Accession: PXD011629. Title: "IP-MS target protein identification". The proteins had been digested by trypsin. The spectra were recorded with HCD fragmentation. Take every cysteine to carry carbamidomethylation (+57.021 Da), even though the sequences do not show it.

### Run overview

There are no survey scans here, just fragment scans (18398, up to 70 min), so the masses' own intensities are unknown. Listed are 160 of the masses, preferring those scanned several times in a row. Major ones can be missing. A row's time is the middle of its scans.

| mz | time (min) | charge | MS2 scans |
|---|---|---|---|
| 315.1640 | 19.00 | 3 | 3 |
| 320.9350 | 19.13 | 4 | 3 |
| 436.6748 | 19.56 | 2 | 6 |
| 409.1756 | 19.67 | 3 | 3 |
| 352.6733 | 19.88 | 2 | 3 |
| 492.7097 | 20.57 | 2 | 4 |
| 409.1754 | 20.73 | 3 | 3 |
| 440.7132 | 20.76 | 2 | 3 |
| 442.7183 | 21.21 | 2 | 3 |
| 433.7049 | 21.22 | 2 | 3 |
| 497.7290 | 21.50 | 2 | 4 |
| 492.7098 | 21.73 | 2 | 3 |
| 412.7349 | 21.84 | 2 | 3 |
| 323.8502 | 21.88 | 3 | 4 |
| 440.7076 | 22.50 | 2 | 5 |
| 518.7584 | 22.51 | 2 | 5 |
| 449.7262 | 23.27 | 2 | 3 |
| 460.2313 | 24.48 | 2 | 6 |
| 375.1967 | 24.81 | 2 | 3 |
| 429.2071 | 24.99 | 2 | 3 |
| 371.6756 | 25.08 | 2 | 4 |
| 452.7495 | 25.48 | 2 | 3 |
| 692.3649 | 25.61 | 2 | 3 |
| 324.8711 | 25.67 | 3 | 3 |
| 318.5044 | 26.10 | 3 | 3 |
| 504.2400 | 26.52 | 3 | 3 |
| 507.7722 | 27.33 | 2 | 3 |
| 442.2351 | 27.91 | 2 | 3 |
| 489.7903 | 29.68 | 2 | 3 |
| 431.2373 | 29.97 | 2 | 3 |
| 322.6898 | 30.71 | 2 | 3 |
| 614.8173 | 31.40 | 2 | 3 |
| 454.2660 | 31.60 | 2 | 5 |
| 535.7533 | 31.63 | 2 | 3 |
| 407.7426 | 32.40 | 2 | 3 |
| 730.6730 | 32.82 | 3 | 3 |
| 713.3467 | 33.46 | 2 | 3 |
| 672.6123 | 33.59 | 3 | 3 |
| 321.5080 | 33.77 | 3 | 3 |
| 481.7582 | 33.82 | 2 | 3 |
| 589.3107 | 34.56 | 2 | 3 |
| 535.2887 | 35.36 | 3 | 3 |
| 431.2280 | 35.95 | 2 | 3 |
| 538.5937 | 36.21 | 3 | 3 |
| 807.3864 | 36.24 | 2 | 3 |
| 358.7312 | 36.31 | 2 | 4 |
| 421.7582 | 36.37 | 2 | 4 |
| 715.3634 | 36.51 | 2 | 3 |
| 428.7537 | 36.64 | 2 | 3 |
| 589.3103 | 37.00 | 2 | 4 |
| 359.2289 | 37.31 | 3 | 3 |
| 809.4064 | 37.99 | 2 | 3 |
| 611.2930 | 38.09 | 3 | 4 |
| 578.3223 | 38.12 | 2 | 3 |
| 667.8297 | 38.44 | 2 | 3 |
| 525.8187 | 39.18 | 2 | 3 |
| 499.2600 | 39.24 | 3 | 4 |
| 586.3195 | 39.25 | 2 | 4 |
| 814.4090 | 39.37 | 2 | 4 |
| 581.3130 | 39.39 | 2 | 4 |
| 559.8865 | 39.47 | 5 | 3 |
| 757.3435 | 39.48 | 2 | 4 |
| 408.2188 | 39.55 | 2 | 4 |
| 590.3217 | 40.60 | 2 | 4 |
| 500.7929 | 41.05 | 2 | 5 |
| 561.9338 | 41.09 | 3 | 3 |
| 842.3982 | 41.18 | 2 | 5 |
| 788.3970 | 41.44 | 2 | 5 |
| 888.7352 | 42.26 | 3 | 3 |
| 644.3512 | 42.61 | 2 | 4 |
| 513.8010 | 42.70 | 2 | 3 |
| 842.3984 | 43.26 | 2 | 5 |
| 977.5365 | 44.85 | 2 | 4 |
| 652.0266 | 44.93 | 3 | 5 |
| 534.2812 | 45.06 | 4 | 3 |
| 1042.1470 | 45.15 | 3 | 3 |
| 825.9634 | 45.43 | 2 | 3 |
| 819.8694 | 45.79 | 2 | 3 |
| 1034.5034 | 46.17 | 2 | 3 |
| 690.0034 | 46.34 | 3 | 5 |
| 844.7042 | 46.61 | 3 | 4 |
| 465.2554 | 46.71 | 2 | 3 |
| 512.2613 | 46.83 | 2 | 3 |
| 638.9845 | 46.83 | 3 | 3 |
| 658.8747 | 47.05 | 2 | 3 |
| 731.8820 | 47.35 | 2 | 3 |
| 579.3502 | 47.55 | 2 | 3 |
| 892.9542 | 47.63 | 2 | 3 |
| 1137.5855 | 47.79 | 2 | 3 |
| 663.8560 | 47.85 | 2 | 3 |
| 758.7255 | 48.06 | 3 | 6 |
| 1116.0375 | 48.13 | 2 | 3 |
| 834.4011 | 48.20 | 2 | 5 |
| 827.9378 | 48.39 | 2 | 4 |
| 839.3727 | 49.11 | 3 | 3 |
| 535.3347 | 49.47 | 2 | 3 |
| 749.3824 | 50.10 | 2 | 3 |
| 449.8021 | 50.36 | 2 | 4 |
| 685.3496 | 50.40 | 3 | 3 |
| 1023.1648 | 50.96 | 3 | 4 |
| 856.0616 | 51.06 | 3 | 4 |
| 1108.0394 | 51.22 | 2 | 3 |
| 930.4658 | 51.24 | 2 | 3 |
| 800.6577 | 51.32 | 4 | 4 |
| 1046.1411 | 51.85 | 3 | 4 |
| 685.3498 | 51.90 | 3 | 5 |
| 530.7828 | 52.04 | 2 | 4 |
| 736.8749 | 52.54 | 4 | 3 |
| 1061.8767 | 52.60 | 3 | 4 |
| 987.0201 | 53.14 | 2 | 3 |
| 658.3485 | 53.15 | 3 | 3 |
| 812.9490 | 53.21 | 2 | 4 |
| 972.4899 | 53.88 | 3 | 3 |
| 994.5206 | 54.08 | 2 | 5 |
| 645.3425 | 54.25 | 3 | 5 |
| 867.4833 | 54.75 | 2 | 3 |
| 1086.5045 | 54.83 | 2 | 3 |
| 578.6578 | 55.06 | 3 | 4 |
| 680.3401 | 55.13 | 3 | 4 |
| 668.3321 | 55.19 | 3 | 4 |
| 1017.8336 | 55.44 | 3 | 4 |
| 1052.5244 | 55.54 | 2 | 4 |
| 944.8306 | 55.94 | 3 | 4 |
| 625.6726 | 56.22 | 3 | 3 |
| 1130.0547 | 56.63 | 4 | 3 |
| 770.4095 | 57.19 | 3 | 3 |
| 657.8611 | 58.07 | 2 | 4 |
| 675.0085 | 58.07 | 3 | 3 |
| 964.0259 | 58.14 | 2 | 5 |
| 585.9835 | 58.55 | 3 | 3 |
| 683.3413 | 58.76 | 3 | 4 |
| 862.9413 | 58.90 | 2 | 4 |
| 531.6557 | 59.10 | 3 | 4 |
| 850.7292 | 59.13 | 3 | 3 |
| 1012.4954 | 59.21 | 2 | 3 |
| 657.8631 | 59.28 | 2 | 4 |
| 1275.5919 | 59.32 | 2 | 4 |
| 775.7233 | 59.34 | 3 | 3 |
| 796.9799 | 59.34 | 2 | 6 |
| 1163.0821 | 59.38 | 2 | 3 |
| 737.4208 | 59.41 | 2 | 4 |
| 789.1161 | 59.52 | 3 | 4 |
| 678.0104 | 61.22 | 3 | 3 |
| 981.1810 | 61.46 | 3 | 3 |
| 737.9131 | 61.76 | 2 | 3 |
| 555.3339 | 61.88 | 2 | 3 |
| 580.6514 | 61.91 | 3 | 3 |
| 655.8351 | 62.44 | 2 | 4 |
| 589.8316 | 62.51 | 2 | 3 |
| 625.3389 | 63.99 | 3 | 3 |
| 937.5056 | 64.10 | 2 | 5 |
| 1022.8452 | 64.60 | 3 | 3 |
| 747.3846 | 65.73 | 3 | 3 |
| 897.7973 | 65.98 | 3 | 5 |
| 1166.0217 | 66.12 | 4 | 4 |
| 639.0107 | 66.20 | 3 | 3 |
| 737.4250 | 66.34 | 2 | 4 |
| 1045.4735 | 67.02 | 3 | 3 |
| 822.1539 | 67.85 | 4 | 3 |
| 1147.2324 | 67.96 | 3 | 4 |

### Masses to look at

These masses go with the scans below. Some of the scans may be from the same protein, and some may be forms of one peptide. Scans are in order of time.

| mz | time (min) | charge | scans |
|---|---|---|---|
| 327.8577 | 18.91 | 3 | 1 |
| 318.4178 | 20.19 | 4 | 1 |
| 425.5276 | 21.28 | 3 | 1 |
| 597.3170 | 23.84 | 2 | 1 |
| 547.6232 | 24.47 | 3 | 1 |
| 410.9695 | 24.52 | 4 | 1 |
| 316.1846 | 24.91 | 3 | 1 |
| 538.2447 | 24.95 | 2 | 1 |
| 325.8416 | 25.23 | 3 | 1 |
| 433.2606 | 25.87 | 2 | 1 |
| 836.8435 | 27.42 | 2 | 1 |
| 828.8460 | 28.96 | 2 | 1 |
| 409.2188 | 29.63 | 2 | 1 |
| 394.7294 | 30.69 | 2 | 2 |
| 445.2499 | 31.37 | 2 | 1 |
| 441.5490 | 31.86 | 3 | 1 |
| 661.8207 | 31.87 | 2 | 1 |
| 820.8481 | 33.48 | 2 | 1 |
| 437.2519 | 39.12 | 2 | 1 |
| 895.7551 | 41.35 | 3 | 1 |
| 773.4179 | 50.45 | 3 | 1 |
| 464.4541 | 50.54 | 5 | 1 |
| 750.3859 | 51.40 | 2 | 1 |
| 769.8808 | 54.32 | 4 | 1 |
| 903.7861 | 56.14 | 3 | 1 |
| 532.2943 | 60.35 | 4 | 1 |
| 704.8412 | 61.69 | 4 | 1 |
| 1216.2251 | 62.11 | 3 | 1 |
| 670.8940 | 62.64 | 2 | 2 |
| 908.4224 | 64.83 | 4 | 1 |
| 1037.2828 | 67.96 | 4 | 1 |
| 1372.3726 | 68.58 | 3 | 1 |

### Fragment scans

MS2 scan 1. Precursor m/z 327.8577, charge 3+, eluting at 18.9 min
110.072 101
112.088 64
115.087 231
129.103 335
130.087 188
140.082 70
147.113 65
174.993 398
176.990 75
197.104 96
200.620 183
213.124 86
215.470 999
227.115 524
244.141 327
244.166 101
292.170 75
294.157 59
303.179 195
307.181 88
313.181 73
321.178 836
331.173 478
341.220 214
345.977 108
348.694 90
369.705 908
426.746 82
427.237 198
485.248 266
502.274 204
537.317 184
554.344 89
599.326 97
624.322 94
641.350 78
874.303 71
Top hit: SRSPGRPPK 99%
Protein: Delta(14)-sterol reductase LBR (LBR, Q14739, Homo sapiens)
Peaks accounted for: 112.09 imm R-NH3, 129.10 y1-H2O, 130.09 y1-NH3, 147.11 y1, 227.12 b2-NH3, 244.14 b2, 244.17 y2, 303.18 a3, 321.18 b6++, 331.17 b3, 341.22 y3, 369.71 b7++, 485.25 b5, 537.32 y5-NH3, 554.34 y5, 624.32 b6-NH3, 641.35 b6

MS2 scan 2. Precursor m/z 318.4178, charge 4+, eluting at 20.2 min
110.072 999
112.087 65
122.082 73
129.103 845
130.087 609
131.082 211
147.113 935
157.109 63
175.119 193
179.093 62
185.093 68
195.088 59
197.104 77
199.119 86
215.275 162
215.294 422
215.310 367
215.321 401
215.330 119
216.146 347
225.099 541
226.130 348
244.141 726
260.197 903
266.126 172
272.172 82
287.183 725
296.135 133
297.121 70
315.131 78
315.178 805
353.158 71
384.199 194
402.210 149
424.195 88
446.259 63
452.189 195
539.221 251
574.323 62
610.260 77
Top hit: RSASASHQADIK 99%
Protein: Delta(14)-sterol reductase LBR (LBR, Q14739, Homo sapiens)
Peaks accounted for: 110.07 imm H, 112.09 imm R-NH3, 129.10 y1-H2O, 130.09 y1-NH3, 147.11 y1, 197.10 int(SH-CO), 216.15 a2, 225.10 int(SH), 226.13 b2-H2O, 244.14 b2, 260.20 y2, 266.13 int(HQ), 287.18 a3, 296.14 int(ASH), 315.13 int(QAD), 315.18 b3, 353.16 int(SHQ), 384.20 b4-H2O, 402.21 b4, 424.20 int(ASHQ), 446.26 y4, 452.19 int(HQAD), 574.32 y5

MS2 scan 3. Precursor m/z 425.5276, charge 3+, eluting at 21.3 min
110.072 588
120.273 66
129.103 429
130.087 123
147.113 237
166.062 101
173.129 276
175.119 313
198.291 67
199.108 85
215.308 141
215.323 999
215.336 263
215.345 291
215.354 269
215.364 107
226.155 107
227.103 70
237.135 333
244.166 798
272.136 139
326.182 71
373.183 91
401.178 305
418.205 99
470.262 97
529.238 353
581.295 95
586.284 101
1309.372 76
Top hit: RDEQM[Oxidation]EPEPK 99%
Protein: Pentatricopeptide repeat-containing protein 1, mitochondrial (PTCD1, O75127, Homo sapiens)
Peaks accounted for: 129.10 y1-H2O, 130.09 y1-NH3, 147.11 y1, 226.16 y2-H2O, 244.17 y2, 272.14 b2, 373.18 a3, 401.18 b3, 470.26 y4, 529.24 b4, 581.30 y5-H2O

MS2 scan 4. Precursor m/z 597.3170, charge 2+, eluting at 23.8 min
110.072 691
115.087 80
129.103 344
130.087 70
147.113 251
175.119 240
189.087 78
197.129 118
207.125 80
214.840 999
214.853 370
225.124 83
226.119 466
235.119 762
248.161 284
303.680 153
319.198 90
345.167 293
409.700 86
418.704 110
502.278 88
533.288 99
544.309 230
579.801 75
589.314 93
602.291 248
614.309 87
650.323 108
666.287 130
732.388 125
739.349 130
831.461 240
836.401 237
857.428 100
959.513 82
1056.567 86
Top hit: HPQVTSPQATK 99%
Protein: LETM1 domain-containing protein LETM2, mitochondrial (LETM2, Q2VYF4, Homo sapiens)
Peaks accounted for: 110.07 imm H, 129.10 y1-H2O, 130.09 y1-NH3, 147.11 y1, 189.09 int(TS), 207.13 a2, 226.12 int(PQ), 235.12 b2, 248.16 y2, 319.20 y3, 345.17 b3-H2O, 544.31 y5, 614.31 y6-NH3, 650.32 b6, 732.39 y7, 831.46 y8, 857.43 b8-H2O, 959.51 y9, 1056.57 y10

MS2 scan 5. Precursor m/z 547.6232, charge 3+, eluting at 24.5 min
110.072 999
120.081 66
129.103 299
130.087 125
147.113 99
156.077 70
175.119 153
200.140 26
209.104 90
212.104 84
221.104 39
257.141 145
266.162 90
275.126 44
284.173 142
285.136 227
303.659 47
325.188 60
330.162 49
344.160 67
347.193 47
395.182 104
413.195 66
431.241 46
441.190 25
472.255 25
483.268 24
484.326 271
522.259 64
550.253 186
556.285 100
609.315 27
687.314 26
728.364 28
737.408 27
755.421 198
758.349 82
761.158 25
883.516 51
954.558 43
Top hit: HFQHHAKPNIFHK 99%
Protein: Acyl-CoA 6-desaturase (FADS2, O95864, Homo sapiens) (or a close relative)
Peaks accounted for: 110.07 imm H, 120.08 imm F, 129.10 y1-H2O, 130.09 y1-NH3, 147.11 y1, 200.14 int(AK), 209.10 int(HA), 212.10 int(PN), 257.14 a2, 266.16 y2-H2O, 275.13 int(HH), 284.17 y2, 285.14 b2, 325.19 int(PNI), 344.16 b5++, 395.18 b3-H2O, 413.20 b3, 431.24 y3, 472.26 int(PNIF), 522.26 a4, 550.25 b4, 609.32 int(PNIFH), 687.31 b5, 755.42 y6, 758.35 b6, 883.52 y7, 954.56 y8

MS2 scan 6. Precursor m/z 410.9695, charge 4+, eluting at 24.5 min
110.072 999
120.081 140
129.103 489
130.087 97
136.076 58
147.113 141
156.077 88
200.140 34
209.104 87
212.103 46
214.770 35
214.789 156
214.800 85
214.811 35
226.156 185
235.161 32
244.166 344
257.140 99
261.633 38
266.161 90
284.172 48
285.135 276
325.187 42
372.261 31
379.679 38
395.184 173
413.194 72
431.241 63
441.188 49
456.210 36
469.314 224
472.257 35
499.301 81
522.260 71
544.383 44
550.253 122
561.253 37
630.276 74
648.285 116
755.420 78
The same neutral mass as scan 5, at another charge and at about the same time. Recurring here: scan 5's b2, b3, b4, y1, y2, y3 and y6.
Top hit: HFQHHAKPNIFHK 99%
Protein: Acyl-CoA 6-desaturase (FADS2, O95864, Homo sapiens) (or a close relative)
Peaks accounted for: 110.07 imm H, 120.08 imm F, 129.10 y1-H2O, 130.09 y1-NH3, 147.11 y1, 200.14 int(AK), 209.10 int(HA), 212.10 int(PN), 226.16 int(KP), 257.14 a2, 266.16 y2-H2O, 284.17 y2, 285.14 b2, 325.19 int(PNI), 379.68 b6++, 395.18 b3-H2O, 413.19 b3, 431.24 y3, 472.26 int(PNIF), 522.26 a4, 550.25 b4, 755.42 y6
Probably mixed in: SSKEESLPKPK, 3+, precursor 410.56. Ions: 244.17 y2, 372.26 y3, 469.31 y4, 561.25 b5, 648.29 b6

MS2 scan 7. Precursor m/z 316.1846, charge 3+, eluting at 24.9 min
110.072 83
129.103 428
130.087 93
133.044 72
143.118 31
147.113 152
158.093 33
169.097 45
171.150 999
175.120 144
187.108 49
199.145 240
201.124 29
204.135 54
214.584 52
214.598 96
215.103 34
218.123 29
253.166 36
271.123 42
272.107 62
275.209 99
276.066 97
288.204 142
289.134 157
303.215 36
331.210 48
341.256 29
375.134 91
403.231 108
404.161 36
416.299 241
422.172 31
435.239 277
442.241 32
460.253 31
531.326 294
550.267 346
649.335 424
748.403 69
Top hit: VVVVDCKK 99%
Protein: Mitochondrial import inner membrane translocase subunit TIM50 (TIMM50, Q3ZCQ8, Homo sapiens)
Peaks accounted for: 129.10 y1-H2O, 130.09 y1-NH3, 133.04 imm C(cam), 147.11 y1, 171.15 a2, 187.11 int(VD-CO), 199.15 b2, 215.10 int(VD), 218.12 y3++, 275.21 y2, 276.07 int(DC), 289.13 int(CK), 375.13 int(VDC), 404.16 int(DCK), 435.24 y3, 550.27 y4, 649.34 y5, 748.40 y6

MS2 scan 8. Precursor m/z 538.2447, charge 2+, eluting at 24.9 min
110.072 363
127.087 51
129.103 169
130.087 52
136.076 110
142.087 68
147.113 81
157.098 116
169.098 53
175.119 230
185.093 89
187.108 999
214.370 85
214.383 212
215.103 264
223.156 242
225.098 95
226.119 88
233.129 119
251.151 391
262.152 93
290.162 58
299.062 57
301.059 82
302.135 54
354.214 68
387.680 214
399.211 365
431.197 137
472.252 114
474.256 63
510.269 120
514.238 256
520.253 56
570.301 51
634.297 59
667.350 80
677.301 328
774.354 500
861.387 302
Top hit: DVSPYDHSR 99%
Protein: Tyrosine-protein phosphatase non-receptor type 2 (PTPN2, P17706, Homo sapiens)
Peaks accounted for: 110.07 imm H, 136.08 imm Y, 157.10 int(SP-CO), 175.12 y1, 185.09 int(SP), 187.11 a2, 215.10 b2, 225.10 int(HS), 262.15 y2, 302.14 b3, 387.68 y6++, 399.21 y3, 431.20 y7++, 514.24 y4, 677.30 y5, 774.35 y6, 861.39 y7

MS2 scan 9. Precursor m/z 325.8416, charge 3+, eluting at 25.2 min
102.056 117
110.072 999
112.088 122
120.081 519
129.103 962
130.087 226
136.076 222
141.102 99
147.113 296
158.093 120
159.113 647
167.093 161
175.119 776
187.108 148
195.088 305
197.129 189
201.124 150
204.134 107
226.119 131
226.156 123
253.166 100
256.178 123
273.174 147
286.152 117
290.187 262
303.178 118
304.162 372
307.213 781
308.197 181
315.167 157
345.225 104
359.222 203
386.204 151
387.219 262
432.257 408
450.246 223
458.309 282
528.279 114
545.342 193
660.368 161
Top hit: SVEDLKER 99%
Protein: DNA methyltransferase 1-associated protein 1 (DMAP1, Q9NPF5, Homo sapiens)
Peaks accounted for: 102.06 imm E, 112.09 imm R-NH3, 158.09 y1-NH3, 159.11 a2, 175.12 y1, 187.11 b2, 273.17 y4++, 286.15 y2-H2O, 304.16 y2, 386.20 y6-H2O++, 432.26 y3, 545.34 y4, 660.37 y5

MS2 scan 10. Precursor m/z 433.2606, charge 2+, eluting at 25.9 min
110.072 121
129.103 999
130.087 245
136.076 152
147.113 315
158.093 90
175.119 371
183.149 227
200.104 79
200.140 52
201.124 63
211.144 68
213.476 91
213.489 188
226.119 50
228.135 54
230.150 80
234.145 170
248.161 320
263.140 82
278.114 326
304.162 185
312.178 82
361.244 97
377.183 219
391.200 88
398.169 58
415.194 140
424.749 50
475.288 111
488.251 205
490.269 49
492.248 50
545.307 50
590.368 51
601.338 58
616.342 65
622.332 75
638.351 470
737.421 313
Top hit: KVYNITK 99%
Protein: Acyl-CoA 6-desaturase (FADS2, O95864, Homo sapiens)
Peaks accounted for: 129.10 y1-H2O, 130.09 y1-NH3, 136.08 imm Y, 147.11 y1, 211.14 b2-NH3, 230.15 y2-H2O, 248.16 y2, 361.24 y3, 377.18 int(VYN), 391.20 int(YNI), 424.75 precursor-NH3++, 475.29 y4, 488.25 b4-NH3, 490.27 int(VYNI), 492.25 int(YNIT), 601.34 b5-NH3, 638.35 y5, 737.42 y6

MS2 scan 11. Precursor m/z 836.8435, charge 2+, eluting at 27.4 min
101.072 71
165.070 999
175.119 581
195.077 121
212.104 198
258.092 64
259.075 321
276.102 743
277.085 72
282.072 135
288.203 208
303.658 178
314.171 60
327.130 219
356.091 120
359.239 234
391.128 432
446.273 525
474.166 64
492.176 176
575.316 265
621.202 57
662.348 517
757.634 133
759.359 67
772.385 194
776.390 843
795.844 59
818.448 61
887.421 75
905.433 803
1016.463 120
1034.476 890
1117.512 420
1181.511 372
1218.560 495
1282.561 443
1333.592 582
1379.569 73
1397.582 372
Top hit: M[Oxidation]QDTM[Oxidation]EENSESALR 99%
Protein: Tyrosine-protein phosphatase non-receptor type 2 (PTPN2, P17706, Homo sapiens)
Peaks accounted for: 101.07 imm Q, 175.12 y1, 212.10 b2-CH4SO, 258.09 b2-H2O, 259.08 b2-NH3, 276.10 b2, 277.09 int(M[Oxidation]E), 288.20 y2, 327.13 b3-CH4SO, 359.24 y3, 391.13 b3, 446.27 y4, 474.17 b4-H2O, 492.18 b4, 575.32 y5, 621.20 b5-H2O, 662.35 y6, 759.36 y7-NH3, 776.39 y7, 887.42 y8-H2O, 905.43 y8, 1016.46 y9-H2O, 1034.48 y9, 1117.51 y10-CH4SO, 1181.51 y10, 1218.56 y11-CH4SO, 1282.56 y11, 1333.59 y12-CH4SO, 1379.57 y12-H2O, 1397.58 y12

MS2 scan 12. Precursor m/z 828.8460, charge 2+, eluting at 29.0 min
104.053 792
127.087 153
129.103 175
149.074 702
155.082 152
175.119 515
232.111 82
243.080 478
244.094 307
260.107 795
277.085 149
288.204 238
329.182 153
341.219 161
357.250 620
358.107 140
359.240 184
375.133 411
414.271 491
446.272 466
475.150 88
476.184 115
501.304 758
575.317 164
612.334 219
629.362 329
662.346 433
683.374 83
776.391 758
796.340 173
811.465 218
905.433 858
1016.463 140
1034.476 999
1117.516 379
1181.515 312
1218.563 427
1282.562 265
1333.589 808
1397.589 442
Against scan 11, this peptide measures about 15.99 Da lighter. Recurring here: scan 11's y5, y6, y7, y8, y9, y10, y11 and y12. Shifted by that mass: that scan's b2 to 260.11, b3 to 375.13, b4 to 476.18.
Top hit: MQDTM[Oxidation]EENSESALR 99%
Protein: Tyrosine-protein phosphatase non-receptor type 2 (PTPN2, P17706, Homo sapiens)
Peaks accounted for: 104.05 imm M, 175.12 y1, 232.11 a2, 243.08 b2-NH3, 244.09 int(QD), 260.11 b2, 277.09 int(M[Oxidation]E), 288.20 y2, 358.11 b3-NH3, 359.24 y3, 375.13 b3, 446.27 y4, 476.18 b4, 575.32 y5, 662.35 y6, 776.39 y7, 905.43 y8, 1016.46 y9-H2O, 1034.48 y9, 1117.52 y10-CH4SO, 1181.52 y10, 1218.56 y11-CH4SO, 1282.56 y11, 1333.59 y12-CH4SO, 1397.59 y12

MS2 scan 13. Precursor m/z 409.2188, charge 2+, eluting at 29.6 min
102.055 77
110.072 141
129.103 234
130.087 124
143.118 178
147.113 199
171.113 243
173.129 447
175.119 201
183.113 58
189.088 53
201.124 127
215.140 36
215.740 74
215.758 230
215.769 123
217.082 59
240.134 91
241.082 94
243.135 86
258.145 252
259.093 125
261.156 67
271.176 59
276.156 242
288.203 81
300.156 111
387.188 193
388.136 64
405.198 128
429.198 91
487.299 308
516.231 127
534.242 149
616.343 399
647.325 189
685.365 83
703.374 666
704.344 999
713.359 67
Top hit: IGLEEEK 95%
Protein: Tyrosine-protein phosphatase non-receptor type 2 (PTPN2, P17706, Homo sapiens)
Peaks accounted for: 102.06 imm E, 129.10 y1-H2O, 130.09 y1-NH3, 143.12 a2, 147.11 y1, 171.11 b2, 215.14 int(LE-CO), 241.08 int(EE-H2O), 243.14 int(LE), 258.15 y2-H2O, 259.09 int(EE), 276.16 y2, 300.16 int(GLE), 387.19 y3-H2O, 388.14 int(EEE), 405.20 y3, 429.20 int(GLEE), 516.23 y4-H2O, 534.24 y4, 647.33 y5, 704.34 y6

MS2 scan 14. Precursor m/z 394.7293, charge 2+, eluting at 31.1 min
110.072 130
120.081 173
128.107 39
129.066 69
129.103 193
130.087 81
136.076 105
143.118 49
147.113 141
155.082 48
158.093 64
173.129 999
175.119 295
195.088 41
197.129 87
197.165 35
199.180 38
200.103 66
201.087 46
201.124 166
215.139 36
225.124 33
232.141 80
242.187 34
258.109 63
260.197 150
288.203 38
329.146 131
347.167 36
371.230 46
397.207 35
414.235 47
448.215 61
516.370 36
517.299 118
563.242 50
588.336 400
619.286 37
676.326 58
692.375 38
Top hit: SLAGAELK 95%
Protein: Sulfhydryl oxidase 2 (QSOX2, Q6ZRP7, Homo sapiens)
Peaks accounted for: 129.07 int(AG), 129.10 y1-H2O, 130.09 y1-NH3, 147.11 y1, 173.13 a2, 200.10 int(AGA), 201.09 int(AE), 201.12 b2, 242.19 y2-H2O, 258.11 int(GAE), 260.20 y2, 329.15 int(AGAE), 371.23 y3-H2O, 517.30 y5, 588.34 y6

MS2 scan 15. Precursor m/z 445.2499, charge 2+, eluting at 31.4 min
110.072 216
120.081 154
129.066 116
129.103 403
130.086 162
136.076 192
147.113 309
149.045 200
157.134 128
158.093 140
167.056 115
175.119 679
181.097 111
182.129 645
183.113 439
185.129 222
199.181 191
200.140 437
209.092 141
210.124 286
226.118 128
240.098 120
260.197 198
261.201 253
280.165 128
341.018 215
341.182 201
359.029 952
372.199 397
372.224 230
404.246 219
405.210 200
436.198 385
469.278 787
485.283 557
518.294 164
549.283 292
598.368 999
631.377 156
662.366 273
Top hit: QVLLNM[Oxidation]R 99%
Protein: Tyrosine-protein phosphatase non-receptor type 2 (PTPN2, P17706, Homo sapiens)
Peaks accounted for: 158.09 y1-NH3, 175.12 y1, 200.14 a2, 210.12 b2-H2O, 372.20 y3-CH4SO, 436.20 y3, 485.28 y4-CH4SO, 549.28 y4, 598.37 y5-CH4SO, 662.37 y5

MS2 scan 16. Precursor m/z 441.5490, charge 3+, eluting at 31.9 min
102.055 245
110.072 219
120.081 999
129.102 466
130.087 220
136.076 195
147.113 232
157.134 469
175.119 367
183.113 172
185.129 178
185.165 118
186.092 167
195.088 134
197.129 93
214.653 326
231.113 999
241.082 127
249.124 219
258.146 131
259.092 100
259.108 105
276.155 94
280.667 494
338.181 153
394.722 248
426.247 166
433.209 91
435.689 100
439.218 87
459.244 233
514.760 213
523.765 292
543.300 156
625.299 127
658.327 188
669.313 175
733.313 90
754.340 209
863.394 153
Top hit: EFEELDTQRR 99%
Protein: Tyrosine-protein phosphatase non-receptor type 2 (PTPN2, P17706, Homo sapiens)
Peaks accounted for: 102.06 a1, 120.08 imm F, 175.12 y1, 241.08 int(EE-H2O), 249.12 a2, 259.09 int(EE), 259.11 b2-H2O, 280.67 y4++, 338.18 y5++, 394.72 y6++, 459.24 y7++, 514.76 y8-H2O++, 523.77 y8++, 543.30 y4-NH3, 658.33 y5-NH3

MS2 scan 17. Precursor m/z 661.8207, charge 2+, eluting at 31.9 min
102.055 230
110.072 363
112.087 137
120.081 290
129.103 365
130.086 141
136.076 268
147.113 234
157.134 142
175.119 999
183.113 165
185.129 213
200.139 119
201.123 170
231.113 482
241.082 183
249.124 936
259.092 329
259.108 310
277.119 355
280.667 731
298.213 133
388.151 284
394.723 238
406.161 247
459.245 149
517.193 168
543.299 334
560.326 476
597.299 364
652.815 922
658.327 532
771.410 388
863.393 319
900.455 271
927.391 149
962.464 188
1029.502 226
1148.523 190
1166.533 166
Same neutral mass as scan 16, in a different charge state and at about the same time. Recurring here: scan 16's y1, y6++ and y7++.
Top hit: EFEELDTQRR 99%
Protein: Tyrosine-protein phosphatase non-receptor type 2 (PTPN2, P17706, Homo sapiens)
Peaks accounted for: 102.06 a1, 112.09 imm R-NH3, 120.08 imm F, 175.12 y1, 241.08 int(EE-H2O), 249.12 a2, 259.09 int(EE), 259.11 b2-H2O, 277.12 b2, 388.15 b3-H2O, 394.72 y6++, 406.16 b3, 459.25 y7++, 517.19 b4-H2O, 543.30 y4-NH3, 560.33 y4, 597.30 y9++, 652.82 precursor-H2O++, 658.33 y5-NH3, 771.41 y6-NH3, 900.46 y7-NH3, 1029.50 y8-NH3, 1148.52 b9

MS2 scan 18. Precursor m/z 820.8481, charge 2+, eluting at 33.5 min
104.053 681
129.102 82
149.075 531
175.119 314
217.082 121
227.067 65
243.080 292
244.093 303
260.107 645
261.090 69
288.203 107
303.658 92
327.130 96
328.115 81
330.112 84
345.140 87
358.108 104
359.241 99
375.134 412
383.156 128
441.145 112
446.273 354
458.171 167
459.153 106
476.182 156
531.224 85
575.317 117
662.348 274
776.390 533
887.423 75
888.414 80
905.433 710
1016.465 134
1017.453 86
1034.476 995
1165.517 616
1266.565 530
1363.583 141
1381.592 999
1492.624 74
Against scan 12, this peptide measures about 16.00 Da lighter. Recurring here: scan 12's y2, y3, y4, y5, y6, y7, y8 and y9. Moved by the same mass: that scan's y10 to 1165.52, y11 to 1266.57, y12 to 1381.59.
Top hit: MQDTMEENSESALR 99%
Protein: Tyrosine-protein phosphatase non-receptor type 2 (PTPN2, P17706, Homo sapiens)
Peaks accounted for: 104.05 imm M, 175.12 y1, 217.08 int(DT), 243.08 b2-NH3, 244.09 int(QD), 260.11 b2, 261.09 int(ME), 288.20 y2, 327.13 int(QDT-H2O), 345.14 int(QDT), 358.11 b3-NH3, 359.24 y3, 375.13 b3, 446.27 y4, 458.17 b4-H2O, 459.15 b4-NH3, 476.18 b4, 575.32 y5, 662.35 y6, 776.39 y7, 887.42 y8-H2O, 888.41 y8-NH3, 905.43 y8, 1016.47 y9-H2O, 1017.45 y9-NH3, 1034.48 y9, 1165.52 y10, 1266.57 y11, 1363.58 y12-H2O, 1381.59 y12, 1492.62 y13-NH3

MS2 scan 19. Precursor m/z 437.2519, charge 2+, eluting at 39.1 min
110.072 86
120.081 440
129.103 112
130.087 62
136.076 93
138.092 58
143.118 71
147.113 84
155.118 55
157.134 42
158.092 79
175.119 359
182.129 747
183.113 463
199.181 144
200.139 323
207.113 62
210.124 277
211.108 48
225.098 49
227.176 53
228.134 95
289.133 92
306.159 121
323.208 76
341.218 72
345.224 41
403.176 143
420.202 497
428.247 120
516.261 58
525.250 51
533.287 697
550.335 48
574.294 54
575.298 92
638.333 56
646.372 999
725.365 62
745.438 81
Against scan 15, this peptide measures about 16.00 Da lighter. The peaks in common include that scan's y1. Shifted by that mass: that scan's y3 to 420.20, y4 to 533.29, y5 to 646.37.
Top hit: QVLLNMR 99%
Protein: Tyrosine-protein phosphatase non-receptor type 2 (PTPN2, P17706, Homo sapiens)
Peaks accounted for: 158.09 y1-NH3, 175.12 y1, 199.18 int(LL-CO), 200.14 a2, 210.12 b2-H2O, 211.11 b2-NH3, 227.18 int(LL), 228.13 b2, 289.13 y2-NH3, 306.16 y2, 323.21 b3-H2O, 341.22 b3, 403.18 y3-NH3, 420.20 y3, 428.25 precursor-H2O++, 516.26 y4-NH3, 533.29 y4, 550.34 b5-H2O, 646.37 y5, 745.44 y6

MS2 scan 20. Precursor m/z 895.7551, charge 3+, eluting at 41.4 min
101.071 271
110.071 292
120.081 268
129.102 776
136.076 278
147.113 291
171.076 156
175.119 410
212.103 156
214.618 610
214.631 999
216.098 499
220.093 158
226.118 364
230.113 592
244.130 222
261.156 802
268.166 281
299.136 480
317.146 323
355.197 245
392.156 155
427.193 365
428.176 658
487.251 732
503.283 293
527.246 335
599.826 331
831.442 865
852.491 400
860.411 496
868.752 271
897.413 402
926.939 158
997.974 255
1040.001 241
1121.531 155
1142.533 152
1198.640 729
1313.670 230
Top hit: QSTQVM[Oxidation]AASM[Oxidation]SAFDPLKNQDEINK 90%
Protein: Protein TFG (TFG, Q92734, Homo sapiens)
Peaks accounted for: 101.07 a1, 120.08 imm F, 129.10 y1-H2O, 147.11 y1, 212.10 int(TQ-H2O), 216.10 b2, 230.11 int(TQ), 244.13 y2-NH3, 261.16 y2, 299.14 b3-H2O, 317.15 b3, 427.19 b4-H2O, 428.18 b4-NH3, 503.28 y4, 527.25 b5-NH3, 599.83 y10++, 860.41 y7, 926.94 y16++, 997.97 y18++, 1198.64 y10, 1313.67 y11

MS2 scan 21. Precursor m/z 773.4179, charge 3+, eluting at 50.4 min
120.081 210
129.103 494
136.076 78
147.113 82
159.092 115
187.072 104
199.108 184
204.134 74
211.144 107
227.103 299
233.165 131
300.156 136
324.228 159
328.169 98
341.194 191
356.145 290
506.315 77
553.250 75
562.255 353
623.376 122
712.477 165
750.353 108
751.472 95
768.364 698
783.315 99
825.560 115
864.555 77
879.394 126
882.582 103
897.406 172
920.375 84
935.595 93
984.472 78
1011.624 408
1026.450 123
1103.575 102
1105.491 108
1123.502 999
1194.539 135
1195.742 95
Top hit: FLKPLLIGELAPEEPSQDHGK 99%
Protein: Acyl-CoA 6-desaturase (FADS2, O95864, Homo sapiens)
Peaks accounted for: 120.08 imm F, 129.10 y1-H2O, 147.11 y1, 187.07 int(GE), 199.11 int(PE-CO), 204.13 y2, 211.14 int(PL), 227.10 int(PE), 233.17 a2, 300.16 int(IGE), 324.23 int(PLL), 341.19 y3, 356.15 int(PEE), 506.32 b9++, 553.25 y10-H2O++, 562.26 y10++, 623.38 int(PLLIGE), 712.48 b6, 750.35 y7-H2O, 768.36 y7, 825.56 b7, 879.39 y8-H2O, 882.58 b8, 897.41 y8, 1011.62 b9, 1026.45 y9, 1105.49 y10-H2O, 1123.50 y10, 1194.54 y11, 1195.74 b11

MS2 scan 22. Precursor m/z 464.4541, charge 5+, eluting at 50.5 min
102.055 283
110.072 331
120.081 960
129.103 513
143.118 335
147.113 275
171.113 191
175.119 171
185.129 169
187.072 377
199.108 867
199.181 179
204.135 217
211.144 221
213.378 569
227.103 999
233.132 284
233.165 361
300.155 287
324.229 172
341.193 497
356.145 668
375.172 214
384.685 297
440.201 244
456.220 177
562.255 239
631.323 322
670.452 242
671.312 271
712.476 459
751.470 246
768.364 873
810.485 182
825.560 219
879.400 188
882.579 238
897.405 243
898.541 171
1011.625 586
The same neutral mass as scan 21, in a different charge state and at about the same time. Recurring here: that scan's b8, b9, y1, y2, y3, y7, y8 and y10++.
Top hit: FLKPLLIGELAPEEPSQDHGK 99%
Protein: Acyl-CoA 6-desaturase (FADS2, O95864, Homo sapiens)
Peaks accounted for: 102.06 imm E, 110.07 imm H, 120.08 imm F, 129.10 y1-H2O, 143.12 int(IG-CO), 147.11 y1, 171.11 int(IG), 185.13 int(LA), 187.07 int(GE), 199.11 int(PE-CO), 204.14 y2, 211.14 int(PL), 227.10 int(PE), 233.17 a2, 300.16 int(IGE), 324.23 int(PLL), 341.19 y3, 356.15 int(PEE), 375.17 y10+++, 384.69 y7++, 440.20 y8-H2O++, 456.22 y4, 562.26 y10++, 671.31 y6, 712.48 b6, 768.36 y7, 825.56 b7, 879.40 y8-H2O, 882.58 b8, 897.41 y8, 1011.63 b9

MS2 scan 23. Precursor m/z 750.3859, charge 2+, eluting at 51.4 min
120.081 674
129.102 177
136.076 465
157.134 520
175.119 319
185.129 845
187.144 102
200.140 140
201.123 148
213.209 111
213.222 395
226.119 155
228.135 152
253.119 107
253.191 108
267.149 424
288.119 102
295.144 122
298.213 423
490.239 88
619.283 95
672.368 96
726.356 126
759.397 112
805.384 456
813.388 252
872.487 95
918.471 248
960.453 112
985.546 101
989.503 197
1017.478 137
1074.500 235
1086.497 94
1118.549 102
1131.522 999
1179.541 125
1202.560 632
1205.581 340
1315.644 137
Top hit: ALLAGGGFSTWTYR 99%
Protein: Exostosin-2 (EXT2, Q93063, Homo sapiens)
Peaks accounted for: 120.08 imm F, 136.08 imm Y, 157.13 a2, 175.12 y1, 185.13 b2, 298.21 b3, 726.36 y5, 813.39 y6, 960.45 y7, 1017.48 y8, 1074.50 y9, 1131.52 y10, 1202.56 y11, 1315.64 y12

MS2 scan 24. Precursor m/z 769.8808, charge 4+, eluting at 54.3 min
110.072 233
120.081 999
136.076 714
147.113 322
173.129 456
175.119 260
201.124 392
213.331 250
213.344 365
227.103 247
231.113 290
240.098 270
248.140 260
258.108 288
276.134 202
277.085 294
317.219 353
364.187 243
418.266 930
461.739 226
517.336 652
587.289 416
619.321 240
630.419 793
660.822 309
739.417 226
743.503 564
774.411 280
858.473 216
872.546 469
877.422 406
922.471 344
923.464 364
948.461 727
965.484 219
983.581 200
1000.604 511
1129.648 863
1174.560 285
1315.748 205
Top hit: QFAPIHAEAPEFM[Oxidation]EM[Oxidation]SVEQEILVTGIK 90%
Protein: ATP synthase F(1) complex subunit beta, mitochondrial (ATP5F1B, P06576, Homo sapiens)
Peaks accounted for: 110.07 imm H, 120.08 imm F, 147.11 y1, 201.12 y4-NH3++, 227.10 int(PE), 240.10 int(EQ-H2O), 248.14 a2, 258.11 int(EQ), 276.13 b2, 277.09 int(M[Oxidation]E), 317.22 y3, 418.27 y4, 517.34 y5, 587.29 b11-H2O++, 619.32 int(PIHAEA), 630.42 y6, 660.82 b12-H2O++, 743.50 y7, 872.55 y8, 877.42 b8-NH3, 948.46 b9-NH3, 965.48 b9, 983.58 y9-NH3, 1000.60 y9, 1129.65 y10, 1174.56 b11-NH3, 1315.75 y12

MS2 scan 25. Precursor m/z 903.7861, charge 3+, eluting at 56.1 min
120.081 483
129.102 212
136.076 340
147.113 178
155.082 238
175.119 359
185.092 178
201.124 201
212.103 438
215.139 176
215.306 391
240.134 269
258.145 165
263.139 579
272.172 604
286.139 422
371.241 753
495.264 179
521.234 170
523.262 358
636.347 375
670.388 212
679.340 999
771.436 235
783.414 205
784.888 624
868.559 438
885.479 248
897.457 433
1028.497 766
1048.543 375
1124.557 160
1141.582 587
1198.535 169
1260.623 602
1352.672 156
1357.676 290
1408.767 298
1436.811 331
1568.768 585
Top hit: GTNHLLFNMLPGGPPDYNTALDVPR 99%
Protein: Exostosin-2 (EXT2, Q93063, Homo sapiens)
Peaks accounted for: 120.08 imm F, 136.08 imm Y, 155.08 int(PG), 175.12 y1, 212.10 int(PGG), 272.17 y2, 371.24 y3, 495.26 a5, 521.23 int(PGGPPD), 523.26 b5, 636.35 b6, 670.39 y6, 679.34 y12++, 771.44 y7, 783.41 b7, 784.89 y15++, 885.48 y8, 897.46 b8, 1028.50 b9, 1048.54 y9, 1124.56 b10-NH3, 1141.58 b10, 1260.62 y11, 1352.67 b13, 1357.68 y12, 1568.77 y15

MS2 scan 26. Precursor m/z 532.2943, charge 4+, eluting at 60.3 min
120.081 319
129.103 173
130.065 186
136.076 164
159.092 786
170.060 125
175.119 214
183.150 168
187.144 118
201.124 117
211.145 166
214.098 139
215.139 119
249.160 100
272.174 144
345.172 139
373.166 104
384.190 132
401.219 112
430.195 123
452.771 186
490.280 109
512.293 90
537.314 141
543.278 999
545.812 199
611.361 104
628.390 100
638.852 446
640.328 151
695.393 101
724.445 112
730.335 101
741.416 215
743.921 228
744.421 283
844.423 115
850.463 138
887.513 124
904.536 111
Top hit: KEGDLPPLWWYIVTRPR 99%
Protein: NADH dehydrogenase [ubiquinone] 1 beta subcomplex subunit 9 (NDUFB9, Q9Y6M9, Homo sapiens)
Peaks accounted for: 136.08 imm Y, 159.09 imm W, 175.12 y1, 183.15 int(LP-CO), 201.12 int(VT), 211.15 int(LP), 272.17 y2, 345.17 int(WW-CO), 373.17 int(WW), 430.20 b4, 452.77 y7++, 512.29 y4-NH3, 543.28 b5, 545.81 y8++, 611.36 y5-NH3, 628.39 y5, 638.85 y9++, 640.33 b6, 695.39 y10++, 724.45 y6-NH3, 743.92 y11++, 744.42 y11++ 13C, 850.46 b8, 887.51 y7-NH3, 904.54 y7

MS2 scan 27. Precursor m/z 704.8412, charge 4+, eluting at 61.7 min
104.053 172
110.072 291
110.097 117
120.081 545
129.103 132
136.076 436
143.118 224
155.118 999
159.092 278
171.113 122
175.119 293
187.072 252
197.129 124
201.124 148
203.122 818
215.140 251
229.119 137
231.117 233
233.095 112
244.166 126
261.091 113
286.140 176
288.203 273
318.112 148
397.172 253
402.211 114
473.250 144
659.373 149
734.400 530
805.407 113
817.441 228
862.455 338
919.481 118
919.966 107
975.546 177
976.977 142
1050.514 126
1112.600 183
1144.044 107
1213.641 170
Top hit: not identified

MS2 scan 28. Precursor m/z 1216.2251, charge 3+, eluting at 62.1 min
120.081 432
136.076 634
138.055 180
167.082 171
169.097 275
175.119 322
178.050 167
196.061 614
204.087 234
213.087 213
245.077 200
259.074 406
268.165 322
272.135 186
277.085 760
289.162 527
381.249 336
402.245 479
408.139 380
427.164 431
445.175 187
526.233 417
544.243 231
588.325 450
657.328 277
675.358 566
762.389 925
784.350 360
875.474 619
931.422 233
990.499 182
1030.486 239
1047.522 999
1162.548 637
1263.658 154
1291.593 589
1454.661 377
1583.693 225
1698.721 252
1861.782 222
Top hit: EM[Oxidation]PAVLVFKDETYFVYDEYEDGDLSSWINR 99%
Protein: Protein disulfide-isomerase TMX3 (TMX3, Q96JJ7, Homo sapiens)
Peaks accounted for: 120.08 imm F, 136.08 imm Y, 169.10 int(PA), 175.12 y1, 213.09 b2-CH4SO, 245.08 int(DE), 259.07 b2-H2O, 268.17 int(PAV), 272.14 y2-NH3, 277.09 b2, 289.16 y2, 381.25 int(PAVL), 402.25 y3, 408.14 int(YDE), 427.16 b4-H2O, 445.18 b4, 526.23 b5-H2O, 544.24 b5, 588.33 y4, 657.33 b6, 675.36 y5, 762.39 y6, 875.47 y7, 990.50 y8, 1030.49 y9-NH3, 1047.52 y9, 1162.55 y10, 1291.59 y11, 1454.66 y12, 1583.69 y13, 1698.72 y14, 1861.78 y15

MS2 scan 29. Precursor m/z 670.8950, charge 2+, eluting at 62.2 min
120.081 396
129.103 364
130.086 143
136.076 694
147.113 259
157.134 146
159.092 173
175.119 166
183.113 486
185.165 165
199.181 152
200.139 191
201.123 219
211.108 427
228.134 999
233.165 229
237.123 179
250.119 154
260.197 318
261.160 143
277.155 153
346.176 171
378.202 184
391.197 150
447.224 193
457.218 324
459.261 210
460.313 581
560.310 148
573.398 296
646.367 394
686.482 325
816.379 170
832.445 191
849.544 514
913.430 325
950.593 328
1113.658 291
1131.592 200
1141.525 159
Top hit: LNYTYLISILK 99%
Protein: Pentatricopeptide repeat-containing protein 1, mitochondrial (PTCD1, O75127, Homo sapiens)
Peaks accounted for: 129.10 y1-H2O, 130.09 y1-NH3, 136.08 imm Y, 147.11 y1, 183.11 int(IS-H2O), 200.14 a2, 201.12 int(IS), 211.11 b2-NH3, 228.13 b2, 260.20 y2, 277.16 int(YL), 378.20 int(TYL), 391.20 b3, 460.31 y4, 573.40 y5, 686.48 y6, 849.54 y7, 950.59 y8, 1113.66 y9

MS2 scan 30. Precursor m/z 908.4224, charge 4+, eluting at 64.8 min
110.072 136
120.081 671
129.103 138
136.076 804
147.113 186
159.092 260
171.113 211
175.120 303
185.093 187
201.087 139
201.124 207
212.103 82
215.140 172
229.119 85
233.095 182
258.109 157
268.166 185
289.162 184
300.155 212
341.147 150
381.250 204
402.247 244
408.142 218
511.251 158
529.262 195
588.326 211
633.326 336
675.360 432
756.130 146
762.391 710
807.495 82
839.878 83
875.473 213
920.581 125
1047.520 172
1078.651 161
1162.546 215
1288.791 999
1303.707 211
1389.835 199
Against scan 28, the neutral mass is about 15.99 Da lighter. The peaks in common include scan 28's y2, y3, y4, y5, y6, y7, y9 and y10.
Top hit: EMPAVLVFKDETYFVYDEYEDGDLSSWINR 90%
Protein: Protein disulfide-isomerase TMX3 (TMX3, Q96JJ7, Homo sapiens)
Peaks accounted for: 120.08 imm F, 136.08 imm Y, 159.09 imm W, 175.12 y1, 201.12 int(LS), 229.12 int(DL), 233.10 a2, 268.17 int(PAV), 289.16 y2, 381.25 int(PAVL), 402.25 y3, 408.14 int(YDE), 588.33 y4, 675.36 y5, 762.39 y6, 875.47 y7, 1047.52 y9, 1162.55 y10
Probably mixed in: VAEQTPLSALYLASLIK, 2+, precursor 909.02. Ions: 147.11 y1, 171.11 b2, 300.16 b3, 529.26 b5, 807.50 y7, 920.58 y8, 1078.65 y10, 1288.79 y12, 1389.84 y13

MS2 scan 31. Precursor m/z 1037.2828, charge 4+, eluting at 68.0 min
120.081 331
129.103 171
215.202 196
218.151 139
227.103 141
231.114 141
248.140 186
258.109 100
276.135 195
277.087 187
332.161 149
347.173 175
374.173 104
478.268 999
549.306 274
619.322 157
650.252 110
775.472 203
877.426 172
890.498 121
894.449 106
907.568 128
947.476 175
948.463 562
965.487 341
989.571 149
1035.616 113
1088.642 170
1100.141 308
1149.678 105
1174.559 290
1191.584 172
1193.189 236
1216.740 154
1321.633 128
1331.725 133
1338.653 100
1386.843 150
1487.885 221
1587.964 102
Compared with scan 24, the neutral mass is about 1069.61 Da heavier. The peaks in common include scan 24's b2 and b9. Shifted by that mass: scan 24's y1 to 1216.74 (y11 here), y3 to 1386.84 (y13 here), y4 to 1487.89 (y14 here).
Top hit: QFAPIHAEAPEFM[Oxidation]EM[Oxidation]SVEQEILVTGIKVVDLLAPYAK 99%
Protein: ATP synthase F(1) complex subunit beta, mitochondrial (ATP5F1B, P06576, Homo sapiens)
Peaks accounted for: 120.08 imm F, 129.10 y1-H2O, 218.15 y2, 227.10 int(PE), 248.14 a2, 258.11 int(EQ), 276.14 b2, 277.09 int(M[Oxidation]E), 332.16 int(APY), 347.17 b3, 374.17 int(PEF), 478.27 y4, 549.31 y5, 619.32 int(PIHAEA), 650.25 int(PEFM[Oxidation]E), 775.47 y7, 877.43 b8-NH3, 890.50 y8, 894.45 b8, 947.48 b9-H2O, 948.46 b9-NH3, 965.49 b9, 989.57 y9, 1035.62 y19++, 1088.64 y10, 1100.14 y20++, 1149.68 y21++, 1174.56 b11-NH3, 1191.58 b11, 1193.19 y22++, 1216.74 y11, 1321.63 b12-NH3, 1338.65 b12, 1386.84 y13, 1487.89 y14

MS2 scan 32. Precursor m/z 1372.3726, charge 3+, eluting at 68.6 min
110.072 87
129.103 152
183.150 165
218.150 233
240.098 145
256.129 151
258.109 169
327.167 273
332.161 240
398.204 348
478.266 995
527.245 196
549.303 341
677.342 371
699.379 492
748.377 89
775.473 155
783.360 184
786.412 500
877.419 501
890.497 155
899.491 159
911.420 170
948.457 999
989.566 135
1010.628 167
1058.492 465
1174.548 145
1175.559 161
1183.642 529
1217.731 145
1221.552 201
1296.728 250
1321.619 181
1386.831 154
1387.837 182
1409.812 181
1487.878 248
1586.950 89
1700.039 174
Compared with scan 31, this peptide measures about 31.01 Da lighter. Recurring here: scan 31's y2, y4, y5, y7, y8, y9, y13 and y14.
Top hit: Q[Deamidated]FAPIHAEAPEFMEMSVEQEILVTGIKVVDLLAPYAK 85%
Protein: ATP synthase F(1) complex subunit beta, mitochondrial (ATP5F1B, P06576, Homo sapiens)
Peaks accounted for: 110.07 imm H, 129.10 y1-H2O, 218.15 y2, 240.10 int(EQ-H2O), 258.11 int(EQ), 332.16 int(APY), 478.27 y4, 549.30 y5, 677.34 b6-H2O, 748.38 b7-H2O, 775.47 y7, 877.42 b8-H2O, 890.50 y8, 948.46 b9-H2O, 989.57 y9, 1174.55 b11-H2O, 1175.56 b11-H2O 13C, 1321.62 b12-H2O, 1386.83 y13, 1387.84 y13 13C, 1487.88 y14, 1586.95 y15, 1700.04 y16

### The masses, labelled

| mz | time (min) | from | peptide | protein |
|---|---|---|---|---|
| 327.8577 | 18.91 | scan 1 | SRSPGRPPK | LBR |
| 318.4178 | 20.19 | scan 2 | RSASASHQADIK | LBR |
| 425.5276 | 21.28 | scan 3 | RDEQM[Oxidation]EPEPK | PTCD1 |
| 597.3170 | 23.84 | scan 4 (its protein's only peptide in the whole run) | HPQVTSPQATK | LETM2 (rests on one peptide) |
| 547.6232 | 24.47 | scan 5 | HFQHHAKPNIFHK | FADS2 (or a close relative) |
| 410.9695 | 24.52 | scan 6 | HFQHHAKPNIFHK | FADS2 (or a close relative) |
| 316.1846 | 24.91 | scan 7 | VVVVDCKK | TIMM50 |
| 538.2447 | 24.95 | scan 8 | DVSPYDHSR | PTPN2 |
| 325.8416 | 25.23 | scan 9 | SVEDLKER | DMAP1 |
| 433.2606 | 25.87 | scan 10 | KVYNITK | FADS2 |
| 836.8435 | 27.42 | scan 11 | M[Oxidation]QDTM[Oxidation]EENSESALR | PTPN2 |
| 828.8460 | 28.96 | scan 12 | MQDTM[Oxidation]EENSESALR | PTPN2 |
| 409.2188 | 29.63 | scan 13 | IGLEEEK | PTPN2 |
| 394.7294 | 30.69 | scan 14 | SLAGAELK | QSOX2 |
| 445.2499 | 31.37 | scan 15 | QVLLNM[Oxidation]R | PTPN2 |
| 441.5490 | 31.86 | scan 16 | EFEELDTQRR | PTPN2 |
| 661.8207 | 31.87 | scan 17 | EFEELDTQRR | PTPN2 |
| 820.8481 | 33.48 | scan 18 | MQDTMEENSESALR | PTPN2 |
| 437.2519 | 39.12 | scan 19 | QVLLNMR | PTPN2 |
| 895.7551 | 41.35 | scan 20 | QSTQVM[Oxidation]AASM[Oxidation]SAFDPLKNQDEINK | TFG |
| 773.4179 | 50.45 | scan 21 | FLKPLLIGELAPEEPSQDHGK | FADS2 |
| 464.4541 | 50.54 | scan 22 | FLKPLLIGELAPEEPSQDHGK | FADS2 |
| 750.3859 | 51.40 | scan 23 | ALLAGGGFSTWTYR | EXT2 |
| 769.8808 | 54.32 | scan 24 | QFAPIHAEAPEFM[Oxidation]EM[Oxidation]SVEQEILVTGIK | ATP5F1B |
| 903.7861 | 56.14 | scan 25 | GTNHLLFNMLPGGPPDYNTALDVPR | EXT2 |
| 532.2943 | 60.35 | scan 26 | KEGDLPPLWWYIVTRPR | NDUFB9 |
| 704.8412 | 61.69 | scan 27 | unassigned | - |
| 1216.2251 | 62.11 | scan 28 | EM[Oxidation]PAVLVFKDETYFVYDEYEDGDLSSWINR | TMX3 |
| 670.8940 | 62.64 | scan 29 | LNYTYLISILK | PTCD1 |
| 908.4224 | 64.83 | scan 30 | EMPAVLVFKDETYFVYDEYEDGDLSSWINR | TMX3 |
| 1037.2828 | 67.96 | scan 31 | QFAPIHAEAPEFM[Oxidation]EM[Oxidation]SVEQEILVTGIKVVDLLAPYAK | ATP5F1B |
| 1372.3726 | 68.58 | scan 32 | Q[Deamidated]FAPIHAEAPEFMEMSVEQEILVTGIKVVDLLAPYAK | ATP5F1B |

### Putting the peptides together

- Scans 1 and 2: 2 peptides of Delta(14)-sterol reductase LBR (LBR, Q14739, Homo sapiens). These scans cover residues 84-92 and 96-107 of its 615 residues.
- Scans 3 and 29: 2 peptides of Pentatricopeptide repeat-containing protein 1, mitochondrial (PTCD1, O75127, Homo sapiens). These scans cover residues 118-127 and 601-611 of its 700 residues.
- Scans 5, 6, 10, 21 and 22: 3 peptides of Acyl-CoA 6-desaturase (FADS2, O95864, Homo sapiens). These scans cover residues 42-48, 85-105 and 217-229 of its 444 residues. 1 of the peptides could also come from a close relative.
- Scans 8, 11, 12, 13, 15, 16, 17, 18 and 19: 5 peptides of Tyrosine-protein phosphatase non-receptor type 2 (PTPN2, P17706, Homo sapiens). These scans cover residues 8-17, 50-58, 246-252, 318-324 and 337-350 of its 415 residues.
- Scans 23 and 25: 2 peptides of Exostosin-2 (EXT2, Q93063, Homo sapiens). These scans cover residues 183-207 and 210-223 of its 718 residues.
- Scans 24, 31 and 32: 2 peptides of ATP synthase F(1) complex subunit beta, mitochondrial (ATP5F1B, P06576, Homo sapiens). These scans cover residues 162-198 of its 529 residues.